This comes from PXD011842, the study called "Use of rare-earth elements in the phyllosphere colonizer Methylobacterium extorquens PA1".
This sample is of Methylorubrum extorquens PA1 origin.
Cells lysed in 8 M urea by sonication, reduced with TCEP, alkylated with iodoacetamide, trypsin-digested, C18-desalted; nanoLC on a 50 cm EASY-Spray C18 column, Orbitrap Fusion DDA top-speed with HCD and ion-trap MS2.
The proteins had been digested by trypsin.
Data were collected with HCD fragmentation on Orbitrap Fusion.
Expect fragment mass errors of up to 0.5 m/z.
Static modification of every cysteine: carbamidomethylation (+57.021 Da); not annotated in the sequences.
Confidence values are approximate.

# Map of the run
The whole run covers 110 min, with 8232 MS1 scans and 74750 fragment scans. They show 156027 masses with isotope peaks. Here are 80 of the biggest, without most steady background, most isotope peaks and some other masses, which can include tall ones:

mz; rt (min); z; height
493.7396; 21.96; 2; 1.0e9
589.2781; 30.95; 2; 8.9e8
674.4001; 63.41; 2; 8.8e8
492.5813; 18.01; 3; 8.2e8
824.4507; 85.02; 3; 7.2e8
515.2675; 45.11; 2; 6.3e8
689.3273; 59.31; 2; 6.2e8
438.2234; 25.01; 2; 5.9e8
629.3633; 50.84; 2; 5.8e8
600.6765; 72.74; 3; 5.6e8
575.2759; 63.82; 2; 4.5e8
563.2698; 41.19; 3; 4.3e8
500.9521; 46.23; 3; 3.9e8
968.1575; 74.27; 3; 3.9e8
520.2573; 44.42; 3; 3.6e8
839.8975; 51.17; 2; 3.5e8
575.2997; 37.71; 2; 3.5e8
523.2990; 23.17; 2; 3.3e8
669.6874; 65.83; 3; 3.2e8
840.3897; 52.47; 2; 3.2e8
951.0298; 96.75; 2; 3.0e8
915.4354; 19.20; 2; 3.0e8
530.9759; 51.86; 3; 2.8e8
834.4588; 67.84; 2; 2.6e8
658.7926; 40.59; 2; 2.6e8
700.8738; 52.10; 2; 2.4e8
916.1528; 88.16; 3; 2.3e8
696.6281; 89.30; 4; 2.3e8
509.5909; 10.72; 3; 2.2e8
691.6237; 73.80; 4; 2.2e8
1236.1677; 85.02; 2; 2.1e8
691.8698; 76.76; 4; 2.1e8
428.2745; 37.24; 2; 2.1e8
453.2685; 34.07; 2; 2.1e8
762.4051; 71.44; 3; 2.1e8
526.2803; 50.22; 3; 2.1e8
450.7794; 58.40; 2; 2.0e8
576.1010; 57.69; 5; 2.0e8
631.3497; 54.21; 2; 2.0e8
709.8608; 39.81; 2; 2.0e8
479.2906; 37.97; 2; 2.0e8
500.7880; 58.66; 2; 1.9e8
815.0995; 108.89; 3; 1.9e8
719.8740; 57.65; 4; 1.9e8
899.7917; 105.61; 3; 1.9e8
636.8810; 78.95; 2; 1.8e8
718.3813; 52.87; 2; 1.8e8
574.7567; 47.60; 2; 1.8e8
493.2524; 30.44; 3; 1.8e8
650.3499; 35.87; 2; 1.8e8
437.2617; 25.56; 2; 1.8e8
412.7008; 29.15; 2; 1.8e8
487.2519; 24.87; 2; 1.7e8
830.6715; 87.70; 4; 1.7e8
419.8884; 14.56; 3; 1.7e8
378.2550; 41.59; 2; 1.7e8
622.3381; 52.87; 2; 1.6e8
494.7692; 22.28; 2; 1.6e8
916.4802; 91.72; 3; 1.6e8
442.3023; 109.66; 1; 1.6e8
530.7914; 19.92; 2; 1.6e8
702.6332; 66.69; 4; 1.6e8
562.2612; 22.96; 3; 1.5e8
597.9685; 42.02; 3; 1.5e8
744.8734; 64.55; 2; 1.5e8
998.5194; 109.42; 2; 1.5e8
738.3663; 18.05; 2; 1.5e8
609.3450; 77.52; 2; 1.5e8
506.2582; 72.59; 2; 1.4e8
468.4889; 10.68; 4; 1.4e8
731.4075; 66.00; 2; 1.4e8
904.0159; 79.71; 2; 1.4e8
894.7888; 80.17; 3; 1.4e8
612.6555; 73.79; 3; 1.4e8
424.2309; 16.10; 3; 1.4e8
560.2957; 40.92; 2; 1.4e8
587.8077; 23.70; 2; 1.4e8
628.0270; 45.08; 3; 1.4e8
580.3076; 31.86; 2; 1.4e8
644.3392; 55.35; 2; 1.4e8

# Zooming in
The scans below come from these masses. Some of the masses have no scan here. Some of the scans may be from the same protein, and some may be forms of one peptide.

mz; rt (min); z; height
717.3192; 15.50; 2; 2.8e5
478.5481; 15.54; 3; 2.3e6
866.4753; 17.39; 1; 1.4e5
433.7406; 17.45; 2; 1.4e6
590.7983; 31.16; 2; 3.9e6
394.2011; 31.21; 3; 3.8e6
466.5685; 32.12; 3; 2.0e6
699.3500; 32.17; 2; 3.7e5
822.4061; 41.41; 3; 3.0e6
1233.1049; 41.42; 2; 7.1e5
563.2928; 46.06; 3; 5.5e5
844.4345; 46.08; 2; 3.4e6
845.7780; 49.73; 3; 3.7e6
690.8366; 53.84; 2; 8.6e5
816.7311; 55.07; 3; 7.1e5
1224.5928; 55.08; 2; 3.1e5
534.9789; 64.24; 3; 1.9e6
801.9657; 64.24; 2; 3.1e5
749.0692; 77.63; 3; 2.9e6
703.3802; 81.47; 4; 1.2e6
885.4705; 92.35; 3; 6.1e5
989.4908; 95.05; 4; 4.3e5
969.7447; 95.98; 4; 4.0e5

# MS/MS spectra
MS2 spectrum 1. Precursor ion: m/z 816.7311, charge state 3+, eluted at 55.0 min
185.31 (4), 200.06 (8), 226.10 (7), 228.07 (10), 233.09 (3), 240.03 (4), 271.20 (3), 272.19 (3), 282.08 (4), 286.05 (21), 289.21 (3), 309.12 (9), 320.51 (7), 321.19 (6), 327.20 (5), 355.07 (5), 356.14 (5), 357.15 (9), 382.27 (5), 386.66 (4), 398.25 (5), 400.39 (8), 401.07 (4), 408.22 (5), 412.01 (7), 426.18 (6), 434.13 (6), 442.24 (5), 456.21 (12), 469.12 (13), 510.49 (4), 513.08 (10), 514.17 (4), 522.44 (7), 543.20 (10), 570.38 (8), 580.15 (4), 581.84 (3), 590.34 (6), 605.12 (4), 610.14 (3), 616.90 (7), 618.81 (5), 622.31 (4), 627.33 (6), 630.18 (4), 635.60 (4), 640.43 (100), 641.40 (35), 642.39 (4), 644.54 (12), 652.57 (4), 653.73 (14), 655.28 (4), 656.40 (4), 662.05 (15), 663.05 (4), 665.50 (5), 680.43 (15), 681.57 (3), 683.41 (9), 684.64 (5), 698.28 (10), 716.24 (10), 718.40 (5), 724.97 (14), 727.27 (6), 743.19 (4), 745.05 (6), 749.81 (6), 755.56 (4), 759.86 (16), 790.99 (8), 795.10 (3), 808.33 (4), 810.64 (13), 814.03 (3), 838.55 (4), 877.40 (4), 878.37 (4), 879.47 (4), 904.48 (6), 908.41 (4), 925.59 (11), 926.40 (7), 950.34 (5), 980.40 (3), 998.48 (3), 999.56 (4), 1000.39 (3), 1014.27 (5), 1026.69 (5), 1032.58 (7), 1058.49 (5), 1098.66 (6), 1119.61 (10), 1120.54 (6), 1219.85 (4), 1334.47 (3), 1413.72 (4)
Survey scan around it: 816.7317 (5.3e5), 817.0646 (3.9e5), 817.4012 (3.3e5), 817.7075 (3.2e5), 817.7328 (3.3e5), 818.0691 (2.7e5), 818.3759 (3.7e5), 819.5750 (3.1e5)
Proposed sequence: (-17.03)-QAAQSQTAQTGAPQTADGIPSPSPR
Probability: 0.99
From: Membrane protein insertase YidC (yidC, A9W590, Methylorubrum extorquens)
Peak labels: a3 at 226.10, b4 at 382.27, y4 at 456.21, b5 at 469.12, y5 at 543.20, y6-H2O at 622.31, y6 at 640.43, y6 iso1 at 641.40, y13++ at 662.05, b7-H2O at 680.43, b7-H2O iso1 at 681.57, b7 at 698.28, y9 at 925.59, b10-H2O at 980.40, b10 at 998.48

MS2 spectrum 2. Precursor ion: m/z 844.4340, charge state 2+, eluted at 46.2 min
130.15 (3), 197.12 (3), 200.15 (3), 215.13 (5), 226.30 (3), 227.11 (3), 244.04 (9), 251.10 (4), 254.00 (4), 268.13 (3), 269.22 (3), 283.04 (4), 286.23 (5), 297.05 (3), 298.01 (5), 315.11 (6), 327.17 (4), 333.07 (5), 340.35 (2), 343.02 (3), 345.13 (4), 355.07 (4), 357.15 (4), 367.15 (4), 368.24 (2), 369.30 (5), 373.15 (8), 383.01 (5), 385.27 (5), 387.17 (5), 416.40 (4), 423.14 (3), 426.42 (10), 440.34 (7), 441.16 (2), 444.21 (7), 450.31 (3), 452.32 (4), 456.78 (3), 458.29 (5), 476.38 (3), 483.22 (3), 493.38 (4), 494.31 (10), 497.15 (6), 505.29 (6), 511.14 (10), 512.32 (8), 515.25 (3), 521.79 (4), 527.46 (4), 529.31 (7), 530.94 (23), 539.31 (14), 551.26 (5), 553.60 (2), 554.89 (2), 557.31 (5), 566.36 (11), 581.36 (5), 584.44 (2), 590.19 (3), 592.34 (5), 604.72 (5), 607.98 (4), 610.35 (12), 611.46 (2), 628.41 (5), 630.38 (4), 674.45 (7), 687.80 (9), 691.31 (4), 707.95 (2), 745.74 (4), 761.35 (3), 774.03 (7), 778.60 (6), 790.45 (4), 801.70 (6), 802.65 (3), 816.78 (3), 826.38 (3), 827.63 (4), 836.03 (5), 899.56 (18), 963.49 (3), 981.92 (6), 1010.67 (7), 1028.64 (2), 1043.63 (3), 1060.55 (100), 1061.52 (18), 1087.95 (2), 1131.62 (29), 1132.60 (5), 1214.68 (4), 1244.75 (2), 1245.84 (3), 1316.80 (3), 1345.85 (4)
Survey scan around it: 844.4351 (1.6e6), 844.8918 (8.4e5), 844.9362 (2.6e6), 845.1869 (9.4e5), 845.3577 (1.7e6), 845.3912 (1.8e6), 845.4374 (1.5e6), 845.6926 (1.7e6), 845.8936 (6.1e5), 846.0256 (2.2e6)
Proposed sequence: GDAVTLAPNASSVTTQR
Probability: 0.99
From: Membrane protein insertase YidC (yidC, A9W590, Methylorubrum extorquens)
Peak labels: b3 at 244.04, y2-NH3 at 286.23, a4 at 315.11, b4 at 343.02, y3-NH3 at 387.17, b5-H2O at 426.42, b5 at 444.21, y4 at 505.29, a6 at 529.31, y10++ at 530.94, b6-H2O at 539.31, b6 at 557.31, y11++ at 566.36, b7-H2O at 610.35, b7-H2O iso1 at 611.46, b7 at 628.41, y6 at 691.31, y7-NH3 at 761.35, y7 at 778.60, y9 at 963.49, y10 at 1060.55, y10 iso1 at 1061.52, y11 at 1131.62, y11 iso1 at 1132.60, y12 at 1244.75, y13 at 1345.85

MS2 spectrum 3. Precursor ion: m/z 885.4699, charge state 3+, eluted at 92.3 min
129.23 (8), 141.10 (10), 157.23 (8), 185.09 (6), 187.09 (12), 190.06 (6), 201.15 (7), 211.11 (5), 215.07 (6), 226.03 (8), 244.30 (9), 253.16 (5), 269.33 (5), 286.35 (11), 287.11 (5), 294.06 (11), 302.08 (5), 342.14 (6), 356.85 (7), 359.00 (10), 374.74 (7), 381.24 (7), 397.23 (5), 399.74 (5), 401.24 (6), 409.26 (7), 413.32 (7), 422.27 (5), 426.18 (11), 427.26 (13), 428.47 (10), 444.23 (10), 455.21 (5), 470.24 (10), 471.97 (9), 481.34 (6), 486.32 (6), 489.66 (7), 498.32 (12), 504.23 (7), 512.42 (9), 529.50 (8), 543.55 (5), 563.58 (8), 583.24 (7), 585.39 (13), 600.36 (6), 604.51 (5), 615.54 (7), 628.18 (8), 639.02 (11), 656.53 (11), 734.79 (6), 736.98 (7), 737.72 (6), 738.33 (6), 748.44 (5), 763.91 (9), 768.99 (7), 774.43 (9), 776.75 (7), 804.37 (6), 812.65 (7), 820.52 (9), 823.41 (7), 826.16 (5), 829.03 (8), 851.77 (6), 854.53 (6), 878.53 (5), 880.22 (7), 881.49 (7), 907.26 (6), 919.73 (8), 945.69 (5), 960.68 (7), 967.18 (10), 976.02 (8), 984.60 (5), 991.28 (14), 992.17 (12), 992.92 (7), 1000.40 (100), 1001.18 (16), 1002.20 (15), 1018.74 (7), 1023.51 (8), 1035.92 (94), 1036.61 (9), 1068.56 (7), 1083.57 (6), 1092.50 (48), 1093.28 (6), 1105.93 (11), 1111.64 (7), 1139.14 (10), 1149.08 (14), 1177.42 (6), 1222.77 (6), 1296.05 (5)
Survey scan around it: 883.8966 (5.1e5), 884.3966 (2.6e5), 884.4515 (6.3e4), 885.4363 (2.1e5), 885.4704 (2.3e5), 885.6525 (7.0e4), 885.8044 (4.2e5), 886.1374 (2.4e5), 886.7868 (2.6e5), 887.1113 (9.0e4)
Proposed sequence: ADGDLLAPGRPLTLTWDNGQGLVFK
Probability: 0.90
From: Membrane protein insertase YidC (yidC, A9W590, Methylorubrum extorquens)
Peak labels: b2 at 187.09, b3-H2O at 226.03, b3 at 244.30, y2 at 294.06, b4 at 359.00, a5 at 444.23, y5 at 563.58, b6 at 585.39, b7 at 656.53, y7 at 748.44, y18-H2O++ at 991.28, y18++ at 1000.40, y19++ at 1035.92, y20++ at 1092.50, y21++ at 1149.08

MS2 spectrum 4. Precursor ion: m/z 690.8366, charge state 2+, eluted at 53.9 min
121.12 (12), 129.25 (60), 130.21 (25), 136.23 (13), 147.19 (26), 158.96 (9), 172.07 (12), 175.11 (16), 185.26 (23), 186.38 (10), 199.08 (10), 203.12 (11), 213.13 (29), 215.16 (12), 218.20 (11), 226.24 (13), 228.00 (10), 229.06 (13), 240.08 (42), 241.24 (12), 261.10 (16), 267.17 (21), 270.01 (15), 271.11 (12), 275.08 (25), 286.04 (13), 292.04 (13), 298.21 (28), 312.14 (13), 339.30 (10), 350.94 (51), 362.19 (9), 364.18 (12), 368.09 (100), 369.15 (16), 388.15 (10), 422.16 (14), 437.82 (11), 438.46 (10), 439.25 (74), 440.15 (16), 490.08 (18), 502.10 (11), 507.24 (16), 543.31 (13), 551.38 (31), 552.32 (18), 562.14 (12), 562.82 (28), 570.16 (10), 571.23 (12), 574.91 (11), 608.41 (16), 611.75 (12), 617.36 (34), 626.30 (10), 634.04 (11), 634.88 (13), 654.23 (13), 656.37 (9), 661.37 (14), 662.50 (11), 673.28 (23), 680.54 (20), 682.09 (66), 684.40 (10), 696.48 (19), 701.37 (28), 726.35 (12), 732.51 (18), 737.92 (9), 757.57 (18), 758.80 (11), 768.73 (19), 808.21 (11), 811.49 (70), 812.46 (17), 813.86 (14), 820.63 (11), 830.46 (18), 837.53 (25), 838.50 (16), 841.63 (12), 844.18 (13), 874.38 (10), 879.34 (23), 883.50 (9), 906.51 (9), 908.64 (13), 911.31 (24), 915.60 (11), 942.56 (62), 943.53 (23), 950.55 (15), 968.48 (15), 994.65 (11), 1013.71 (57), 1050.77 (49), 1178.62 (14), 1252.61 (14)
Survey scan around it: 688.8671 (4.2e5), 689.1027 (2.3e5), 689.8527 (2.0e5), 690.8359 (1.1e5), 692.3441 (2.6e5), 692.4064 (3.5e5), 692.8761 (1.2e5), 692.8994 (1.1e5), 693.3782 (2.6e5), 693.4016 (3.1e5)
Proposed sequence: (-17.03)-QQQAMMELYKK
Probability: 0.99
From: Membrane protein insertase YidC (yidC, A9W590, Methylorubrum extorquens)
Peak labels: y1-H2O at 129.25, Imm-Y at 136.23, y1 at 147.19, b2 at 240.08, b3 at 368.09, b3 iso1 at 369.15, b4-NH3 at 422.16, y3 at 438.46, b4 at 439.25, b4 iso1 at 440.15, y4 at 551.38, y5 at 680.54, p-H2O++ at 682.09, b6 at 701.37, y6 at 811.49, y6 iso1 at 812.46, b7 at 830.46, y7 at 942.56, y8 at 1013.71

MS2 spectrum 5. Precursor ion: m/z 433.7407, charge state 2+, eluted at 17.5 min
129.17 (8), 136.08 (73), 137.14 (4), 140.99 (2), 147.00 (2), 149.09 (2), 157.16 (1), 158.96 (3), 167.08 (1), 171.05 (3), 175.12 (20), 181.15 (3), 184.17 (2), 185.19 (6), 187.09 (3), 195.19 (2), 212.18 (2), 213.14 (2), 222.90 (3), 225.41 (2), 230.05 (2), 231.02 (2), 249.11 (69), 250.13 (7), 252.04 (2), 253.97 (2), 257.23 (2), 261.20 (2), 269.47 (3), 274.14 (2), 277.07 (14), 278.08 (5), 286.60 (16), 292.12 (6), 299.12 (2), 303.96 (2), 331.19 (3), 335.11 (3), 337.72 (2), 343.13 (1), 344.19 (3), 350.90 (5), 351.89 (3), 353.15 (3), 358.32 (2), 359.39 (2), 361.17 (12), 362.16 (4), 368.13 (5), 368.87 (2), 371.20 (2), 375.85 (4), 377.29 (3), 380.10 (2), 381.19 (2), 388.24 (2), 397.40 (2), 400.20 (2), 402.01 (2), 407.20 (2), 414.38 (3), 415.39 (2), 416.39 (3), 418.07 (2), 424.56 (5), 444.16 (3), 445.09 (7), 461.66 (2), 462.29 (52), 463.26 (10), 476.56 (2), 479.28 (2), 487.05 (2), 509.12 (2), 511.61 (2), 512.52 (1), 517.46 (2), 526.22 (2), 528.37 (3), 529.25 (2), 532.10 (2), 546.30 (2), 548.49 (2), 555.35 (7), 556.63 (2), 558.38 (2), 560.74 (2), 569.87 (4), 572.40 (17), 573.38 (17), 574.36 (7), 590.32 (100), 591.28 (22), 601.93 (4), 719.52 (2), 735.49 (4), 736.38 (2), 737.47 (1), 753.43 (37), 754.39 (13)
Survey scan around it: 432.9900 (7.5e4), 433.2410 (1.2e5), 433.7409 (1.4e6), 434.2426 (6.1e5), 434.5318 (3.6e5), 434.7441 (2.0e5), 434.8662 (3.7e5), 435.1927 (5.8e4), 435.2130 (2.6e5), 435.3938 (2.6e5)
Proposed sequence: IYQTSVR
Probability: 0.99
From: Membrane protein insertase YidC (yidC, A9W590, Methylorubrum extorquens)
Peak labels: Imm-Y at 136.08, y1 at 175.12, a2 at 249.11, y2 at 274.14, b2 at 277.07, y5-H2O++ at 286.60, y3-NH3 at 344.19, y3 at 361.17, y3 iso1 at 362.16, y4 at 462.29, y4 iso1 at 463.26, y5-H2O at 572.40, y5-NH3 at 573.38, y5-NH3 iso1 at 574.36, y5 at 590.32, y5 iso1 at 591.28, y6 at 753.43, y6 iso1 at 754.39

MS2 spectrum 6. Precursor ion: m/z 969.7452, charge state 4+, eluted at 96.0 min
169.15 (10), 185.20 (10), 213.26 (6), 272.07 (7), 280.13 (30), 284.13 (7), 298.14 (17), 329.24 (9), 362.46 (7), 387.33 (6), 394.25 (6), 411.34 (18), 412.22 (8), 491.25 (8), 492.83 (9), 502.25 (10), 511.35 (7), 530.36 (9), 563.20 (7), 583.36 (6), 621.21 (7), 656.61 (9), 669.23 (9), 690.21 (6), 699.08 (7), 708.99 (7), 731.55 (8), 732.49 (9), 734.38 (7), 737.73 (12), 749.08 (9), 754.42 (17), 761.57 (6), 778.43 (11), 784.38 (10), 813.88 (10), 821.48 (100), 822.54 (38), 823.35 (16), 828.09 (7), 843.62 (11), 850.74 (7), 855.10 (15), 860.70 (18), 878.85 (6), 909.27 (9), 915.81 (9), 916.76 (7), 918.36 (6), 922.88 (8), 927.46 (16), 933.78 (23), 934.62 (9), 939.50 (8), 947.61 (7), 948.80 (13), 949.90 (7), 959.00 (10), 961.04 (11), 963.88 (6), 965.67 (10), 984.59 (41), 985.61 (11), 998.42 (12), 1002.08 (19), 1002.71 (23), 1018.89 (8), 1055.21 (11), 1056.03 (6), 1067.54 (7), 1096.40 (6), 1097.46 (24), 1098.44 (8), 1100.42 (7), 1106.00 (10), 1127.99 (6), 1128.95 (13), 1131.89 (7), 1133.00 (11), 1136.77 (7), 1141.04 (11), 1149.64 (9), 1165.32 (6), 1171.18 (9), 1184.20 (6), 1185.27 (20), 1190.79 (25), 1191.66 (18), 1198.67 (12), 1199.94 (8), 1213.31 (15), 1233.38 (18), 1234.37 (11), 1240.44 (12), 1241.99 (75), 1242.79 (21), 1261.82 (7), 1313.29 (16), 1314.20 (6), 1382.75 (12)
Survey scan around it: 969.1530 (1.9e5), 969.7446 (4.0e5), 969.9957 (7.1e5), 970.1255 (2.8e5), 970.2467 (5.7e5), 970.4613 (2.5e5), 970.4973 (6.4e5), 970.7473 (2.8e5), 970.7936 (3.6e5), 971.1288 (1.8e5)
Proposed sequence: IVAVDDKFMFTVRDEVENTSANPVTLYPYSLVSR
Probability: 0.99
From: Membrane protein insertase YidC (yidC, A9W590, Methylorubrum extorquens)
Peak labels: a2 at 185.20, b2 at 213.26, b3 at 284.13, y7++ at 411.34, y8++ at 492.83, b19+++ at 737.73, y7 at 821.48, y7 iso1 at 822.54, b25+++ at 927.46, b16++ at 933.78, y8 at 984.59, y8 iso1 at 985.61, b17++ at 998.42, b18++ at 1055.21, y9 at 1097.46, y9 iso1 at 1098.44, b19++ or b29+++ at 1106.00, y10 at 1198.67, b22++ at 1241.99

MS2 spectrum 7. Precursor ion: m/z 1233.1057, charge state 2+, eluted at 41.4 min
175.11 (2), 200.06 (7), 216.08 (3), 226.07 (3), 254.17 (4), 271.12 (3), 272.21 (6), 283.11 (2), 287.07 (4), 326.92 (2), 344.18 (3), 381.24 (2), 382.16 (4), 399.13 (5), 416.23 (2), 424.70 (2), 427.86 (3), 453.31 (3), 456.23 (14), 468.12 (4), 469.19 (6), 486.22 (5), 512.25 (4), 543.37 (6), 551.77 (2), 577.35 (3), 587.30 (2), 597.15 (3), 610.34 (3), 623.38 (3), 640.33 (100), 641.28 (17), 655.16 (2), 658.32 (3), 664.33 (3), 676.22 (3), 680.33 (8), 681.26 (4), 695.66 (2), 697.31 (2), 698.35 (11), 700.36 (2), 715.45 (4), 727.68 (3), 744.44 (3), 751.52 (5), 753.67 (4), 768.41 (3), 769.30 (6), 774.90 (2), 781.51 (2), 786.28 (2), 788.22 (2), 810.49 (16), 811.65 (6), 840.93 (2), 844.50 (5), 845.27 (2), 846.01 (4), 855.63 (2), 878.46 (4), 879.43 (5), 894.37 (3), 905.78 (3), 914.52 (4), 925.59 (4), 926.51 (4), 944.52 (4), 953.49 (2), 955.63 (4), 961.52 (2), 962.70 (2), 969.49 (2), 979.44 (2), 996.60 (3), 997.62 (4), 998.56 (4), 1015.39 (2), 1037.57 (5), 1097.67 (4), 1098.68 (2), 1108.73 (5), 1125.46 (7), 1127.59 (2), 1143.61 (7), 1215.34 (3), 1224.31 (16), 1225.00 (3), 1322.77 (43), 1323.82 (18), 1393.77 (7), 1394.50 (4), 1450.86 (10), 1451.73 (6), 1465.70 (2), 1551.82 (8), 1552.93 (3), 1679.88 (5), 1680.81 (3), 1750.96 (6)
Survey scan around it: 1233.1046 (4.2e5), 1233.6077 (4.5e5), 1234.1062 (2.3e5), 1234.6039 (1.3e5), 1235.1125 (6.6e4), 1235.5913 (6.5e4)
Relative to scan 1, the neutral mass is about 17.03 Da heavier. Shared peaks include that scan's y4, y5, y6 and y9. Shifted by that mass: that scan's b5 to 486.22, b7 to 715.45.
Proposed sequence: QAAQSQTAQTGAPQTADGIPSPSPR
Probability: 0.99
From: Membrane protein insertase YidC (yidC, A9W590, Methylorubrum extorquens)
Peak labels: y1 at 175.11, b2 at 200.06, b3 at 271.12, y2 at 272.21, b4-H2O at 381.24, b4-NH3 at 382.16, y4 at 456.23, b5-NH3 at 469.19, b5 at 486.22, y5 at 543.37, y6-NH3 at 623.38, y6 at 640.33, y6 iso1 at 641.28, b7-NH3 at 698.35, b7 at 715.45, b8-H2O at 768.41, b8-NH3 at 769.30, y8 at 810.49, y8 iso1 at 811.65, b9 at 914.52, y9 at 925.59, y19++ at 926.51, y10 at 996.60, b10-H2O at 997.62, y11 at 1097.67, y11 iso1 at 1098.68, b12 at 1143.61, p-H2O++ at 1224.31, y13 at 1322.77, y13 iso1 at 1323.82, y14 at 1393.77, y15 at 1450.86, y16 at 1551.82, y16 iso1 at 1552.93, y17 at 1679.88, y17 iso1 at 1680.81, y18 at 1750.96

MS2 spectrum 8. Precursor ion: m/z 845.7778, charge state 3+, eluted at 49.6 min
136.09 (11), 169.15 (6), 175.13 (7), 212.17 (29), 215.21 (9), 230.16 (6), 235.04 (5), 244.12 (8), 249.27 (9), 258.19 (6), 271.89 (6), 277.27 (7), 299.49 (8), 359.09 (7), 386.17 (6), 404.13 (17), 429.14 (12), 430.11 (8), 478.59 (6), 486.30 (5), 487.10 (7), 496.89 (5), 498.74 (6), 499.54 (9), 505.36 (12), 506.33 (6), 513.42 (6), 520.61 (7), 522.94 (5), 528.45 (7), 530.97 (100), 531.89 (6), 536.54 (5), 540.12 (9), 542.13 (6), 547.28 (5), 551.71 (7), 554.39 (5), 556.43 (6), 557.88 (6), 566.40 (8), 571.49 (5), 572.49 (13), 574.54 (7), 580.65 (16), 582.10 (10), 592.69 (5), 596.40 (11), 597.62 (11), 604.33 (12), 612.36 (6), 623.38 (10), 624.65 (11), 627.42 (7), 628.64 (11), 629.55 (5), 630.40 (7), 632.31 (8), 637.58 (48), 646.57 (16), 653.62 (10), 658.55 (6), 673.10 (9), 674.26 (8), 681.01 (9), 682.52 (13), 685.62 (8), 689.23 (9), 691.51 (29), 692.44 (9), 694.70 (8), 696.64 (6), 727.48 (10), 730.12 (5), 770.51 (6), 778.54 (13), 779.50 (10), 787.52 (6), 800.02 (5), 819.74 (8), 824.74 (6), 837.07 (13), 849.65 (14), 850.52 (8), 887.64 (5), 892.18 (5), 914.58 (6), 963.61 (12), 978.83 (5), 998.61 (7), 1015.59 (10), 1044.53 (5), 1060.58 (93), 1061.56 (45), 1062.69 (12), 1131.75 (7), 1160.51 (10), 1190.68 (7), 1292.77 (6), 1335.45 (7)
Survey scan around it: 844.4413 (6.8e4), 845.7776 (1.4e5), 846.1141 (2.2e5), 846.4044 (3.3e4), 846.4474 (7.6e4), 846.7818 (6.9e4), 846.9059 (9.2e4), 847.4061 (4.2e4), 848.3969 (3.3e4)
Relative to scan 2, this peptide measures about 847.46 Da heavier. The peaks in common include that scan's y4, y6, y7, y9, y10, y10++, y11 and y11++. Shifted by that mass: that scan's b4 to 1190.68 (b11 here).
Proposed sequence: IYQTSVRGDAVTLAPNASSVTTQR
Probability: 0.99
From: Membrane protein insertase YidC (yidC, A9W590, Methylorubrum extorquens)
Peak labels: Imm-Y at 136.09, y1 at 175.13, a2 at 249.27, b2 at 277.27, y4 at 505.36, y10++ at 530.97, y11++ at 566.40, y5 at 604.33, b12-H2O++ at 637.58, b12++ at 646.57, y6 at 691.51, y7 at 778.54, y8 at 849.65, y8 iso1 at 850.52, b8-H2O at 887.64, y9 at 963.61, y20++ at 1015.59, y10 at 1060.58, y10 iso1 at 1061.56, y11 at 1131.75, b11 at 1190.68

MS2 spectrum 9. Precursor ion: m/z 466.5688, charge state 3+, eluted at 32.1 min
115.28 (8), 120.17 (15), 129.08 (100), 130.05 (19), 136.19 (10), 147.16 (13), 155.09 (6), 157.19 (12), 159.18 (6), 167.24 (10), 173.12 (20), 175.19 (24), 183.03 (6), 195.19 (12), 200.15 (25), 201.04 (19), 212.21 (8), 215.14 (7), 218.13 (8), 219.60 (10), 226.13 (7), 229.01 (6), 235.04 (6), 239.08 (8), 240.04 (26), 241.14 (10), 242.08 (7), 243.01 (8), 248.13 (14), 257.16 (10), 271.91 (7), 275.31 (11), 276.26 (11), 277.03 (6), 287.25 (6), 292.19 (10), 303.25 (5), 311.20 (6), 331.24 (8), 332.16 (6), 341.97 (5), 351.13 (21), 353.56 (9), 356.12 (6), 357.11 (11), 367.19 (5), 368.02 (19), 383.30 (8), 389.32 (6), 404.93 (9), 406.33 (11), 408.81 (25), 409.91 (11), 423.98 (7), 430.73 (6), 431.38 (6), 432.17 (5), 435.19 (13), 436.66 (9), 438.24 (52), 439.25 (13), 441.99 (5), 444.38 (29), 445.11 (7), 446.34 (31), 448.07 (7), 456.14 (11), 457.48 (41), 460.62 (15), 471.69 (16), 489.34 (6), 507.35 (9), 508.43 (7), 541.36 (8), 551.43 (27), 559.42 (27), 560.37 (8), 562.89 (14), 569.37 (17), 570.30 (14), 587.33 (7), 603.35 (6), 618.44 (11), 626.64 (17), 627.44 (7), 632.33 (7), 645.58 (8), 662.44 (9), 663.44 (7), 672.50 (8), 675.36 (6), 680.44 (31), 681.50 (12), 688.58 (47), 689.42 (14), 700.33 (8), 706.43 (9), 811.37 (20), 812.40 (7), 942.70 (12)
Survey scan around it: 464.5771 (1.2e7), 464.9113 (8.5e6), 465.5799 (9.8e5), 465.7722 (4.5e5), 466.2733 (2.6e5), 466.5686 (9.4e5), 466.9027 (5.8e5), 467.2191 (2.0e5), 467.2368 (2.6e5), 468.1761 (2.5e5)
Relative to scan 4, this peptide measures about 17.03 Da heavier. Recurring here: scan 4's y1, y3, y4, y5 and y6. Moved by the same mass: scan 4's b2 to 257.16, b4 to 456.14.
Proposed sequence: QQQAMMELYKK
Probability: 0.99
From: Membrane protein insertase YidC (yidC, A9W590, Methylorubrum extorquens)
Peak labels: y1-H2O or b2++ at 129.08, Imm-Y at 136.19, y1 at 147.16, b2-H2O at 239.08, b2 at 257.16, y2 at 275.31, a3 at 357.11, b3-H2O at 367.19, y6++ at 406.33, y3 at 438.24, y3 iso1 at 439.25, b4 at 456.14, y7++ or b8-H2O++ at 471.69, y8++ at 507.35, y4 at 551.43, b5 at 587.33, y5 at 680.44, y5 iso1 at 681.50, b6-H2O at 700.33, y6 at 811.37, y6 iso1 at 812.40

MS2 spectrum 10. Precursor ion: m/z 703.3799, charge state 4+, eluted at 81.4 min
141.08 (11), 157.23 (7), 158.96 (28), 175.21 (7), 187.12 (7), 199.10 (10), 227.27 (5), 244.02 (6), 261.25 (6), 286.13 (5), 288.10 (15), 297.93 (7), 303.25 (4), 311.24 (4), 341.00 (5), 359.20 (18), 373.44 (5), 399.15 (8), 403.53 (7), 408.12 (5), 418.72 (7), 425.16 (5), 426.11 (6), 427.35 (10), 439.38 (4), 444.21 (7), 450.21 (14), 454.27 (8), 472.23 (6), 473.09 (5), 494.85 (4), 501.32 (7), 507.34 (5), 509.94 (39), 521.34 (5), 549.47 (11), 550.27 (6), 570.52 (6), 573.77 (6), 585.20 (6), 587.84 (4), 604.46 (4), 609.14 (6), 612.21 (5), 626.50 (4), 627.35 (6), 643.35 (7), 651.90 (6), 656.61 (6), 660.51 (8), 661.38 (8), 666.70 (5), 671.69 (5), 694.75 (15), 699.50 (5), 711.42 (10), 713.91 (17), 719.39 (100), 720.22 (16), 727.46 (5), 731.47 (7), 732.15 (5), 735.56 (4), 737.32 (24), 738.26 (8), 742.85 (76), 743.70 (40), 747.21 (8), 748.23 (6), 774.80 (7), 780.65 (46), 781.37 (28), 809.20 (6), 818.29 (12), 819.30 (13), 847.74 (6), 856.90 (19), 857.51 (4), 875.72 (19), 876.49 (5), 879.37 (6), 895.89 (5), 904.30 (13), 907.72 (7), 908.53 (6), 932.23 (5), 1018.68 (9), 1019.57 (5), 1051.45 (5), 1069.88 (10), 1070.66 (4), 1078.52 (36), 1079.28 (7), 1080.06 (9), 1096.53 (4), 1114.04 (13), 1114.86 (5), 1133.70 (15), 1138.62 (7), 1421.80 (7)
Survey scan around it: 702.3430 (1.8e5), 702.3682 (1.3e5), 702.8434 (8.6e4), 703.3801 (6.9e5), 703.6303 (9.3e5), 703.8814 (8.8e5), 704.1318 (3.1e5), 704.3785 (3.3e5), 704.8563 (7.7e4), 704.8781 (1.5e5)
Relative to scan 3, this peptide measures about 156.10 Da heavier. Shared peaks include scan 3's b2, b3, b4 and b6. Shifted by that mass, divided by the ion's charge: that scan's y2 to 450.21 (y3 here), y5 to 719.39 (y6 here), y7 to 904.30 (y8 here), y18++ to 1078.52 (y19++ here), y19++ to 1114.04 (y20++ here).
Proposed sequence: ADGDLLAPGRPLTLTWDNGQGLVFKR
Probability: 0.99
From: Membrane protein insertase YidC (yidC, A9W590, Methylorubrum extorquens)
Peak labels: Imm-W at 158.96, y1 at 175.21, b2 at 187.12, b3 at 244.02, y2 at 303.25, b4 at 359.20, y3 at 450.21, b5-H2O at 454.27, b5 at 472.23, y9++ at 509.94, y4 at 549.47, y4 iso1 at 550.27, b6 at 585.20, y11++ at 660.51, y6 at 719.39, y6 iso1 at 720.22, y20+++ at 742.85, y21+++ at 780.65, y14++ or y22+++ at 818.29, y23+++ at 856.90, y24+++ at 875.72, y8 at 904.30, y9 at 1018.68, y9 iso1 at 1019.57, y19++ at 1078.52, y20++ at 1114.04, y10 at 1133.70

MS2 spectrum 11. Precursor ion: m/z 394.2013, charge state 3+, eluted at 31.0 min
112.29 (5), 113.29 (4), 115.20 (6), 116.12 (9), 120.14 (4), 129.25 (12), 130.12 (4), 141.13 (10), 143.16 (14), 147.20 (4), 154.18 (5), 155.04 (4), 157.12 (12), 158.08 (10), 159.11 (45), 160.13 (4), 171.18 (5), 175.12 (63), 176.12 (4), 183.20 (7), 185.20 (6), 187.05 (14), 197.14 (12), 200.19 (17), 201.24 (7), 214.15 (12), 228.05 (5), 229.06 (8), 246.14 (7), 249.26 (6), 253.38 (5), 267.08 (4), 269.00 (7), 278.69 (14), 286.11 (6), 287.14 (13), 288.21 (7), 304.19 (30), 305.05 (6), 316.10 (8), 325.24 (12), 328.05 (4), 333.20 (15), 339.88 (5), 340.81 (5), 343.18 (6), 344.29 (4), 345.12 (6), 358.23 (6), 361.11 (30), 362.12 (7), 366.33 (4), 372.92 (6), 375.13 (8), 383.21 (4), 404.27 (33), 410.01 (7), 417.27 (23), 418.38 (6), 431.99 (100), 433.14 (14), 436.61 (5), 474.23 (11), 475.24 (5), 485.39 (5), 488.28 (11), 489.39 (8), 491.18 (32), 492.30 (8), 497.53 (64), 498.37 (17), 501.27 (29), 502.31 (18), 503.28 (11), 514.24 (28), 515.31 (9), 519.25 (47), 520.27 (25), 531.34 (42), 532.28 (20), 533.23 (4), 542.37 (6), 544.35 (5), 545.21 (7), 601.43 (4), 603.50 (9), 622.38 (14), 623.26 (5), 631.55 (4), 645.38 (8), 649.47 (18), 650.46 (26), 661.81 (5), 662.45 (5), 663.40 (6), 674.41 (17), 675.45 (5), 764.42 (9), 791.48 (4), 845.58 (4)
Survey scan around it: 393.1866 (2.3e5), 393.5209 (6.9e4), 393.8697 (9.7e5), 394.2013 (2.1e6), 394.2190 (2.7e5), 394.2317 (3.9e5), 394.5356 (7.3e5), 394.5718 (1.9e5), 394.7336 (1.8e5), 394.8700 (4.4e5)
Proposed sequence: RGFASMNIER
Probability: 0.99
From: Stress-induced protein (BK022_05095, A0A1S1P8H1, Methylorubrum extorquens)
Peak labels: Imm-F at 120.14, y1-H2O at 157.12, y1 at 175.12, b2-NH3 at 197.14, b2 at 214.15, y2-H2O at 286.11, y2-NH3 at 287.14, y2 at 304.19, a3 at 333.20, b3-H2O at 343.18, b3 at 361.11, b3 iso1 at 362.12, y6++ at 375.13, a4 at 404.27, y3 at 417.27, y3 iso1 at 418.38, b5-H2O at 501.27, y4-NH3 at 514.24, y4-NH3 iso1 at 515.31, b5 at 519.25, y4 at 531.34, y4 iso1 at 532.28, b6 at 650.46, b7 at 764.42

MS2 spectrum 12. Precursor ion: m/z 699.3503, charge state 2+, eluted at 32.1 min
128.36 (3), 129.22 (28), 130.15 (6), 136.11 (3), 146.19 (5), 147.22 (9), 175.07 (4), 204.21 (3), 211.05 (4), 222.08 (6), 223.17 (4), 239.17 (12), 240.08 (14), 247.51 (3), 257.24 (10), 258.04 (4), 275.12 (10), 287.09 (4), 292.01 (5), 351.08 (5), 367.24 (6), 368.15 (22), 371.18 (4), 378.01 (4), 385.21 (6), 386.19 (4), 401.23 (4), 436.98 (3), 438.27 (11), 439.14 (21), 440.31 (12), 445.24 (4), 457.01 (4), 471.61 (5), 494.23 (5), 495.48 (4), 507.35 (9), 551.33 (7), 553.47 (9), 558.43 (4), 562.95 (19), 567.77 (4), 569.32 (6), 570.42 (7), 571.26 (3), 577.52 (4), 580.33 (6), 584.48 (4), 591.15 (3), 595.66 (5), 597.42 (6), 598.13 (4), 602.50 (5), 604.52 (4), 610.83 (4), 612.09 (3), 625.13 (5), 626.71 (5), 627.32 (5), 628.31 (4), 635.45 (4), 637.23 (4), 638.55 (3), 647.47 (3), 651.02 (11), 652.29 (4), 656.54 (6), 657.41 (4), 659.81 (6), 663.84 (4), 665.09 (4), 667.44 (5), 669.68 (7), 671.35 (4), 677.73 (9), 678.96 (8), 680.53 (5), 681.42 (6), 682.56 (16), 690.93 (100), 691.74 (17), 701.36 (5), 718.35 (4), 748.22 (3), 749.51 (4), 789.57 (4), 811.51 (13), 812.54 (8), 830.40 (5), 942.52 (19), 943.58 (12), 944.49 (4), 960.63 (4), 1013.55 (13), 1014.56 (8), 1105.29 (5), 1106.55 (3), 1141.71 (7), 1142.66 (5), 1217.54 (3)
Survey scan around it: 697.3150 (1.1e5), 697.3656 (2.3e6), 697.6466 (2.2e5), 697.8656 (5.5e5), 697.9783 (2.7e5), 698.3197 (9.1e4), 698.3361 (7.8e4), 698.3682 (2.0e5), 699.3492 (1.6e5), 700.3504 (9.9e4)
Same neutral mass as scan 9, at another charge and at about the same time. The peaks in common include scan 9's y1, y2, y4, y5, y6 and y8++.
Proposed sequence: QQQAMMELYKK
Probability: 0.99
From: Membrane protein insertase YidC (yidC, A9W590, Methylorubrum extorquens)
Peak labels: Imm-Y at 136.11, y1 at 147.22, b2-H2O at 239.17, b2-NH3 at 240.08, b2 or y2-H2O at 257.24, y2 at 275.12, b3-H2O at 367.24, b3-NH3 at 368.15, b3 at 385.21, y3 or b4-H2O at 438.27, b4-NH3 at 439.14, y8++ at 507.35, y4 at 551.33, b5-H2O at 569.32, y5 at 680.53, b6-NH3 at 701.36, b6 at 718.35, y6 at 811.51, y6 iso1 at 812.54, b7-NH3 at 830.40, y7 at 942.52, y7 iso1 at 943.58, y8 at 1013.55, y8 iso1 at 1014.56, b9-NH3 at 1106.55, y9 at 1141.71, y9 iso1 at 1142.66

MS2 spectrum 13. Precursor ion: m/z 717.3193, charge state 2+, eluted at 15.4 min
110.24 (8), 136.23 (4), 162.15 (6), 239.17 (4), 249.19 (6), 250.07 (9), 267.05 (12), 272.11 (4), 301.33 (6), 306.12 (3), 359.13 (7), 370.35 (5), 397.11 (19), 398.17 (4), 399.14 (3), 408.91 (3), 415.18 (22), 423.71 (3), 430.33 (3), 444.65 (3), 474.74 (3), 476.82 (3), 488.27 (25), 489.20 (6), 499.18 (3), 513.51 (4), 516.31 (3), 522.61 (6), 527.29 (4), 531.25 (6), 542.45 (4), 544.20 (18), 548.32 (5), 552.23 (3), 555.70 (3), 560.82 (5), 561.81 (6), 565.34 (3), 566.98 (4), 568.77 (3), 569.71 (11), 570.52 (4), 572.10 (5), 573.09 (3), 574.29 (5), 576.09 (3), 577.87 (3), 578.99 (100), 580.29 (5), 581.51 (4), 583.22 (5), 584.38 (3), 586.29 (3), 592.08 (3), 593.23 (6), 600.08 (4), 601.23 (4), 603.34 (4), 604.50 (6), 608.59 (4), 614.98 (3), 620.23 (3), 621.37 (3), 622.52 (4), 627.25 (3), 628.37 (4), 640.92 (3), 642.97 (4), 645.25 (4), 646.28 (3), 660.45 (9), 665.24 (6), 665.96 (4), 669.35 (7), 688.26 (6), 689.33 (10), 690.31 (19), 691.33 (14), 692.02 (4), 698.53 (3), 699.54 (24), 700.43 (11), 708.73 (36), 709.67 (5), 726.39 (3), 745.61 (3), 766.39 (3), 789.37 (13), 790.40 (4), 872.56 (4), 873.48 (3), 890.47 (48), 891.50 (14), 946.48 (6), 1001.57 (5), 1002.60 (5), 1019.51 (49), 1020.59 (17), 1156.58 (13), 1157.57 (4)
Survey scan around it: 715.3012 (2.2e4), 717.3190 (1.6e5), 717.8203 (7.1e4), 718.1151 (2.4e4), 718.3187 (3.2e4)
Proposed sequence: NYHETVSDESPR
Probability: 0.99
From: Membrane protein insertase YidC (yidC, A9W590, Methylorubrum extorquens)
Peak labels: Imm-H at 110.24, a2 at 250.07, y2 at 272.11, y3 at 359.13, b3-H2O at 397.11, b3 at 415.18, y4 at 488.27, y4 iso1 at 489.20, a4 at 516.31, b4-NH3 at 527.29, b4 at 544.20, y10++ at 578.99, y5-NH3 at 586.29, y5 at 603.34, b5-H2O at 627.25, b5 at 645.25, y11++ at 660.45, y6 at 690.31, p-H2O++ at 708.73, b6-H2O at 726.39, y7 at 789.37, y7 iso1 at 790.40, y8 at 890.47, y8 iso1 at 891.50, b8 at 946.48, y9 at 1019.51, y9 iso1 at 1020.59, y10 at 1156.58, y10 iso1 at 1157.57

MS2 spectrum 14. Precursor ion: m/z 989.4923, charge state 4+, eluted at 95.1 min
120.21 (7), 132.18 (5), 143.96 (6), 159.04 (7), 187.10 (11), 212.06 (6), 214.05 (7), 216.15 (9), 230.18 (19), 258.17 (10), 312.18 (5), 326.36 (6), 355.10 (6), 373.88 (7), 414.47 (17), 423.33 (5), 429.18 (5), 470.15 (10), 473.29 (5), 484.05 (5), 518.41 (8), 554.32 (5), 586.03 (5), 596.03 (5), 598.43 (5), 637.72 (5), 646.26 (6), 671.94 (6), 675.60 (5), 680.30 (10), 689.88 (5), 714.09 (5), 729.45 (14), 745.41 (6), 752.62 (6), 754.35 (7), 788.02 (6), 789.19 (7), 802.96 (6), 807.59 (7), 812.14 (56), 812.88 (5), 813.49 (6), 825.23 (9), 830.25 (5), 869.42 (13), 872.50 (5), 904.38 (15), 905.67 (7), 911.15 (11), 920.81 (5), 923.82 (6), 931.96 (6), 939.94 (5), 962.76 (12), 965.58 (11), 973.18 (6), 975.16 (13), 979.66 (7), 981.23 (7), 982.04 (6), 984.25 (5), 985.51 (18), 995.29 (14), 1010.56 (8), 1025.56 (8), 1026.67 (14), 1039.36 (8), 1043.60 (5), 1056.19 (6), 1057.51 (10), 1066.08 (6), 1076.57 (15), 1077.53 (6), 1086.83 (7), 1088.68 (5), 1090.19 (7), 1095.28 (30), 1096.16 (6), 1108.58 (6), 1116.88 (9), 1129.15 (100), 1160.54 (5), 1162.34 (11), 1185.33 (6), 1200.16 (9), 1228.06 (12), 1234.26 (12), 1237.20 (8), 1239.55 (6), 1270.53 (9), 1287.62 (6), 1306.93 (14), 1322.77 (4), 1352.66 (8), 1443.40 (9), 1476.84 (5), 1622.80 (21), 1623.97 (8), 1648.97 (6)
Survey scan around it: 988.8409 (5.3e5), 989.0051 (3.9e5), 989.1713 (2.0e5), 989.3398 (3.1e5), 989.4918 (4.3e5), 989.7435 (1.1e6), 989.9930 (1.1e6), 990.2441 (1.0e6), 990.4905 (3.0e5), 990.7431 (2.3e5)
Proposed sequence: AWTNVTGGWVGITDKYWAAAAIPEQDKPFTGAFTER
Probability: 0.90
From: Membrane protein insertase YidC (yidC, A9W590, Methylorubrum extorquens)
Peak labels: Imm-F at 120.21, Imm-W at 159.04, a2 at 230.18, b2 at 258.17, y5++ at 312.18, b4 at 473.29, b5-H2O at 554.32, y6 at 680.30, y14++ at 812.14, y18++ at 975.16, y19++ at 1010.56, y9 at 1025.56, y21++ at 1185.33, y23++ at 1306.93, y14 at 1622.80, y14 iso1 at 1623.97

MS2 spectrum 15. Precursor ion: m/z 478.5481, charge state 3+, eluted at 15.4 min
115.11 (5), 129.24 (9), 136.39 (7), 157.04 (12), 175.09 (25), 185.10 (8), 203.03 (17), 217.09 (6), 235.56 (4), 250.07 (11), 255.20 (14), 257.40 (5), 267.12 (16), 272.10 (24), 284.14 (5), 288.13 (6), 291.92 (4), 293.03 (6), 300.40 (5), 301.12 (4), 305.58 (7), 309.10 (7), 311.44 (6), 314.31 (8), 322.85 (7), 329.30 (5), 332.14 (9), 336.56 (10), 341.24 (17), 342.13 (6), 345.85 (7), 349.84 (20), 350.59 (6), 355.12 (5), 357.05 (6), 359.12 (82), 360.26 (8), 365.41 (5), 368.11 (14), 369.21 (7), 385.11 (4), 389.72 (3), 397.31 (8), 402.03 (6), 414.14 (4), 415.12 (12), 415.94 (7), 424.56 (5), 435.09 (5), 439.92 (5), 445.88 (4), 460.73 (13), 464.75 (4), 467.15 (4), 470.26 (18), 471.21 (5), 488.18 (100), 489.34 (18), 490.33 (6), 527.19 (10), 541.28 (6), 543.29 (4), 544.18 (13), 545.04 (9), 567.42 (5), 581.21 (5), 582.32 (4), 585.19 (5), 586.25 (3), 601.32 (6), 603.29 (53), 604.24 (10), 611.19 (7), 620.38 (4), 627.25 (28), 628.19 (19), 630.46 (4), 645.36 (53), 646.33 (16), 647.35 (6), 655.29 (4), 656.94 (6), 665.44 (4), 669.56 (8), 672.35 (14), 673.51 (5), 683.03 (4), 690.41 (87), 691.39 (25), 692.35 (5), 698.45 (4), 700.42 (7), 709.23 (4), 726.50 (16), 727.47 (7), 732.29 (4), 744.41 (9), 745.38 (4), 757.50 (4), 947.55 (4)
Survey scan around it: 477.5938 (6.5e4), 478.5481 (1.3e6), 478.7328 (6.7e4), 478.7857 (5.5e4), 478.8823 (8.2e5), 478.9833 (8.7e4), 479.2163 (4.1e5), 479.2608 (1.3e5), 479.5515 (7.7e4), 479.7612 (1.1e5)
Same neutral mass as scan 13, in a different charge state and at about the same time. Recurring here: scan 13's b3, b4, b5, y2, y3, y4, y5 and y6.
Proposed sequence: NYHETVSDESPR
Probability: 0.99
From: Membrane protein insertase YidC (yidC, A9W590, Methylorubrum extorquens)
Peak labels: y1-H2O at 157.04, y1 at 175.09, a2 at 250.07, y2-NH3 at 255.20, y2 at 272.10, y3-H2O at 341.24, y3 at 359.12, y3 iso1 at 360.26, b3 at 415.12, y4-H2O at 470.26, y4 at 488.18, y4 iso1 at 489.34, b4-NH3 at 527.19, b4 at 544.18, y5-H2O at 585.19, y5 at 603.29, y5 iso1 at 604.24, b5-H2O at 627.25, b5 at 645.36, b5 iso1 at 646.33, y6 at 690.41, y6 iso1 at 691.39, b6 at 744.41, b6 iso1 at 745.38

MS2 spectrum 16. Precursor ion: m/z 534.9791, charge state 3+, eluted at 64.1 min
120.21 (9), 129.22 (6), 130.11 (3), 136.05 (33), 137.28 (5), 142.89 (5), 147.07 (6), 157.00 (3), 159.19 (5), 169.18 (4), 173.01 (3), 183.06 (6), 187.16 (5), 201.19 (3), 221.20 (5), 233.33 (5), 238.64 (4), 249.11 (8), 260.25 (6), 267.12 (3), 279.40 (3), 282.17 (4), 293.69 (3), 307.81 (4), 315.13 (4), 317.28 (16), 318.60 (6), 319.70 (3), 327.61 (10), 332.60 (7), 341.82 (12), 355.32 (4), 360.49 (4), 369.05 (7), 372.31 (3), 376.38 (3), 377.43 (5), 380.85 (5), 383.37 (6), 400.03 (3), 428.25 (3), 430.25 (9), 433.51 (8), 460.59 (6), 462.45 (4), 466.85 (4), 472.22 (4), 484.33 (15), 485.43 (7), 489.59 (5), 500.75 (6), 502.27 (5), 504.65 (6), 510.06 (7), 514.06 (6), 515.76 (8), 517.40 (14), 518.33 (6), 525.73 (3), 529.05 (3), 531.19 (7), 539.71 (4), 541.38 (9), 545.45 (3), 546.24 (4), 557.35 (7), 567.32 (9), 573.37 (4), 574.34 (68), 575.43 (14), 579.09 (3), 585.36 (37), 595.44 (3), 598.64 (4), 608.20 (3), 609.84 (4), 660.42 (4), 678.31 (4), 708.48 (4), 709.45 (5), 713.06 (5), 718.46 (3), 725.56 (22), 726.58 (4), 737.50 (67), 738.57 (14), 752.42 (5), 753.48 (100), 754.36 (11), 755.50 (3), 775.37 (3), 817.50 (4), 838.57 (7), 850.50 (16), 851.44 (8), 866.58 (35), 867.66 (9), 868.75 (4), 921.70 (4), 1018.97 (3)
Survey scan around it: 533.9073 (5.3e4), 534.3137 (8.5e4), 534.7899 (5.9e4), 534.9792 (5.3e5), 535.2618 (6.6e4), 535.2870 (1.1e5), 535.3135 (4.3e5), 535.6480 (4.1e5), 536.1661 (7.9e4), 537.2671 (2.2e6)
Proposed sequence: VRIDTPALYGSIGLK
Probability: 0.99
From: Membrane protein insertase YidC (yidC, A9W590, Methylorubrum extorquens)
Peak labels: Imm-Y at 136.05, y1 at 147.07, y2 at 260.25, y3 at 317.28, b6++ at 341.82, y4 at 430.25, b4 at 484.33, b4 iso1 at 485.43, b9++ at 515.76, y5 at 517.40, y5 iso1 at 518.33, b5-H2O at 567.32, y6 at 574.34, y6 iso1 at 575.43, b5 at 585.36, y7 at 737.50, y7 iso1 at 738.57, b7 at 753.48, b7 iso1 at 754.36, y8 at 850.50, y8 iso1 at 851.44, b8 at 866.58, b8 iso1 at 867.66

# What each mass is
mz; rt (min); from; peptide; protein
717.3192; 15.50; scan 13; NYHETVSDESPR; yidC
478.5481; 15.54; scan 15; NYHETVSDESPR; yidC
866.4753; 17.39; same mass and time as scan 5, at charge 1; IYQTSVR; yidC
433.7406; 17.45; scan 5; IYQTSVR; yidC
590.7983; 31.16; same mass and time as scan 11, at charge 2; RGFASMNIER; Stress-induced protein (A0A1S1P8H1)
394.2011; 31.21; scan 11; RGFASMNIER; Stress-induced protein (A0A1S1P8H1)
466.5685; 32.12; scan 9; QQQAMMELYKK; yidC
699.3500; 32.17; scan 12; QQQAMMELYKK; yidC
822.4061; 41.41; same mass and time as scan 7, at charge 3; QAAQSQTAQTGAPQTADGIPSPSPR; yidC
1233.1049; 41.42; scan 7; QAAQSQTAQTGAPQTADGIPSPSPR; yidC
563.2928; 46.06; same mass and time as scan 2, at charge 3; GDAVTLAPNASSVTTQR; yidC
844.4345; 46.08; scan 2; GDAVTLAPNASSVTTQR; yidC
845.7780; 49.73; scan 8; IYQTSVRGDAVTLAPNASSVTTQR; yidC
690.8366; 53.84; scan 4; (-17.03)-QQQAMMELYKK; yidC
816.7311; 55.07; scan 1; (-17.03)-QAAQSQTAQTGAPQTADGIPSPSPR; yidC
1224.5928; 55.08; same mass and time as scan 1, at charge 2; (-17.03)-QAAQSQTAQTGAPQTADGIPSPSPR; yidC
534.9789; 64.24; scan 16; VRIDTPALYGSIGLK; yidC
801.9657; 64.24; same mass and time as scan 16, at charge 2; VRIDTPALYGSIGLK; yidC
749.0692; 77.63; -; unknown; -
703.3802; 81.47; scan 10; ADGDLLAPGRPLTLTWDNGQGLVFKR; yidC
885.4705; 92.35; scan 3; ADGDLLAPGRPLTLTWDNGQGLVFK; yidC
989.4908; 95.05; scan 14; AWTNVTGGWVGITDKYWAAAAIPEQDKPFTGAFTER; yidC
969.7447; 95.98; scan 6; IVAVDDKFMFTVRDEVENTSANPVTLYPYSLVSR; yidC

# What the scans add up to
- Scans 1, 2, 3, 4, 5, 6, 7, 8, 9, 10, 12, 13, 14, 15 and 16: 11 peptides of Membrane protein insertase YidC (yidC, A9W590, Methylorubrum extorquens). These scans cover residues 36-60, 93-107, 118-129, 165-224, 272-307, 314-337 and 440-450 of its 616 residues.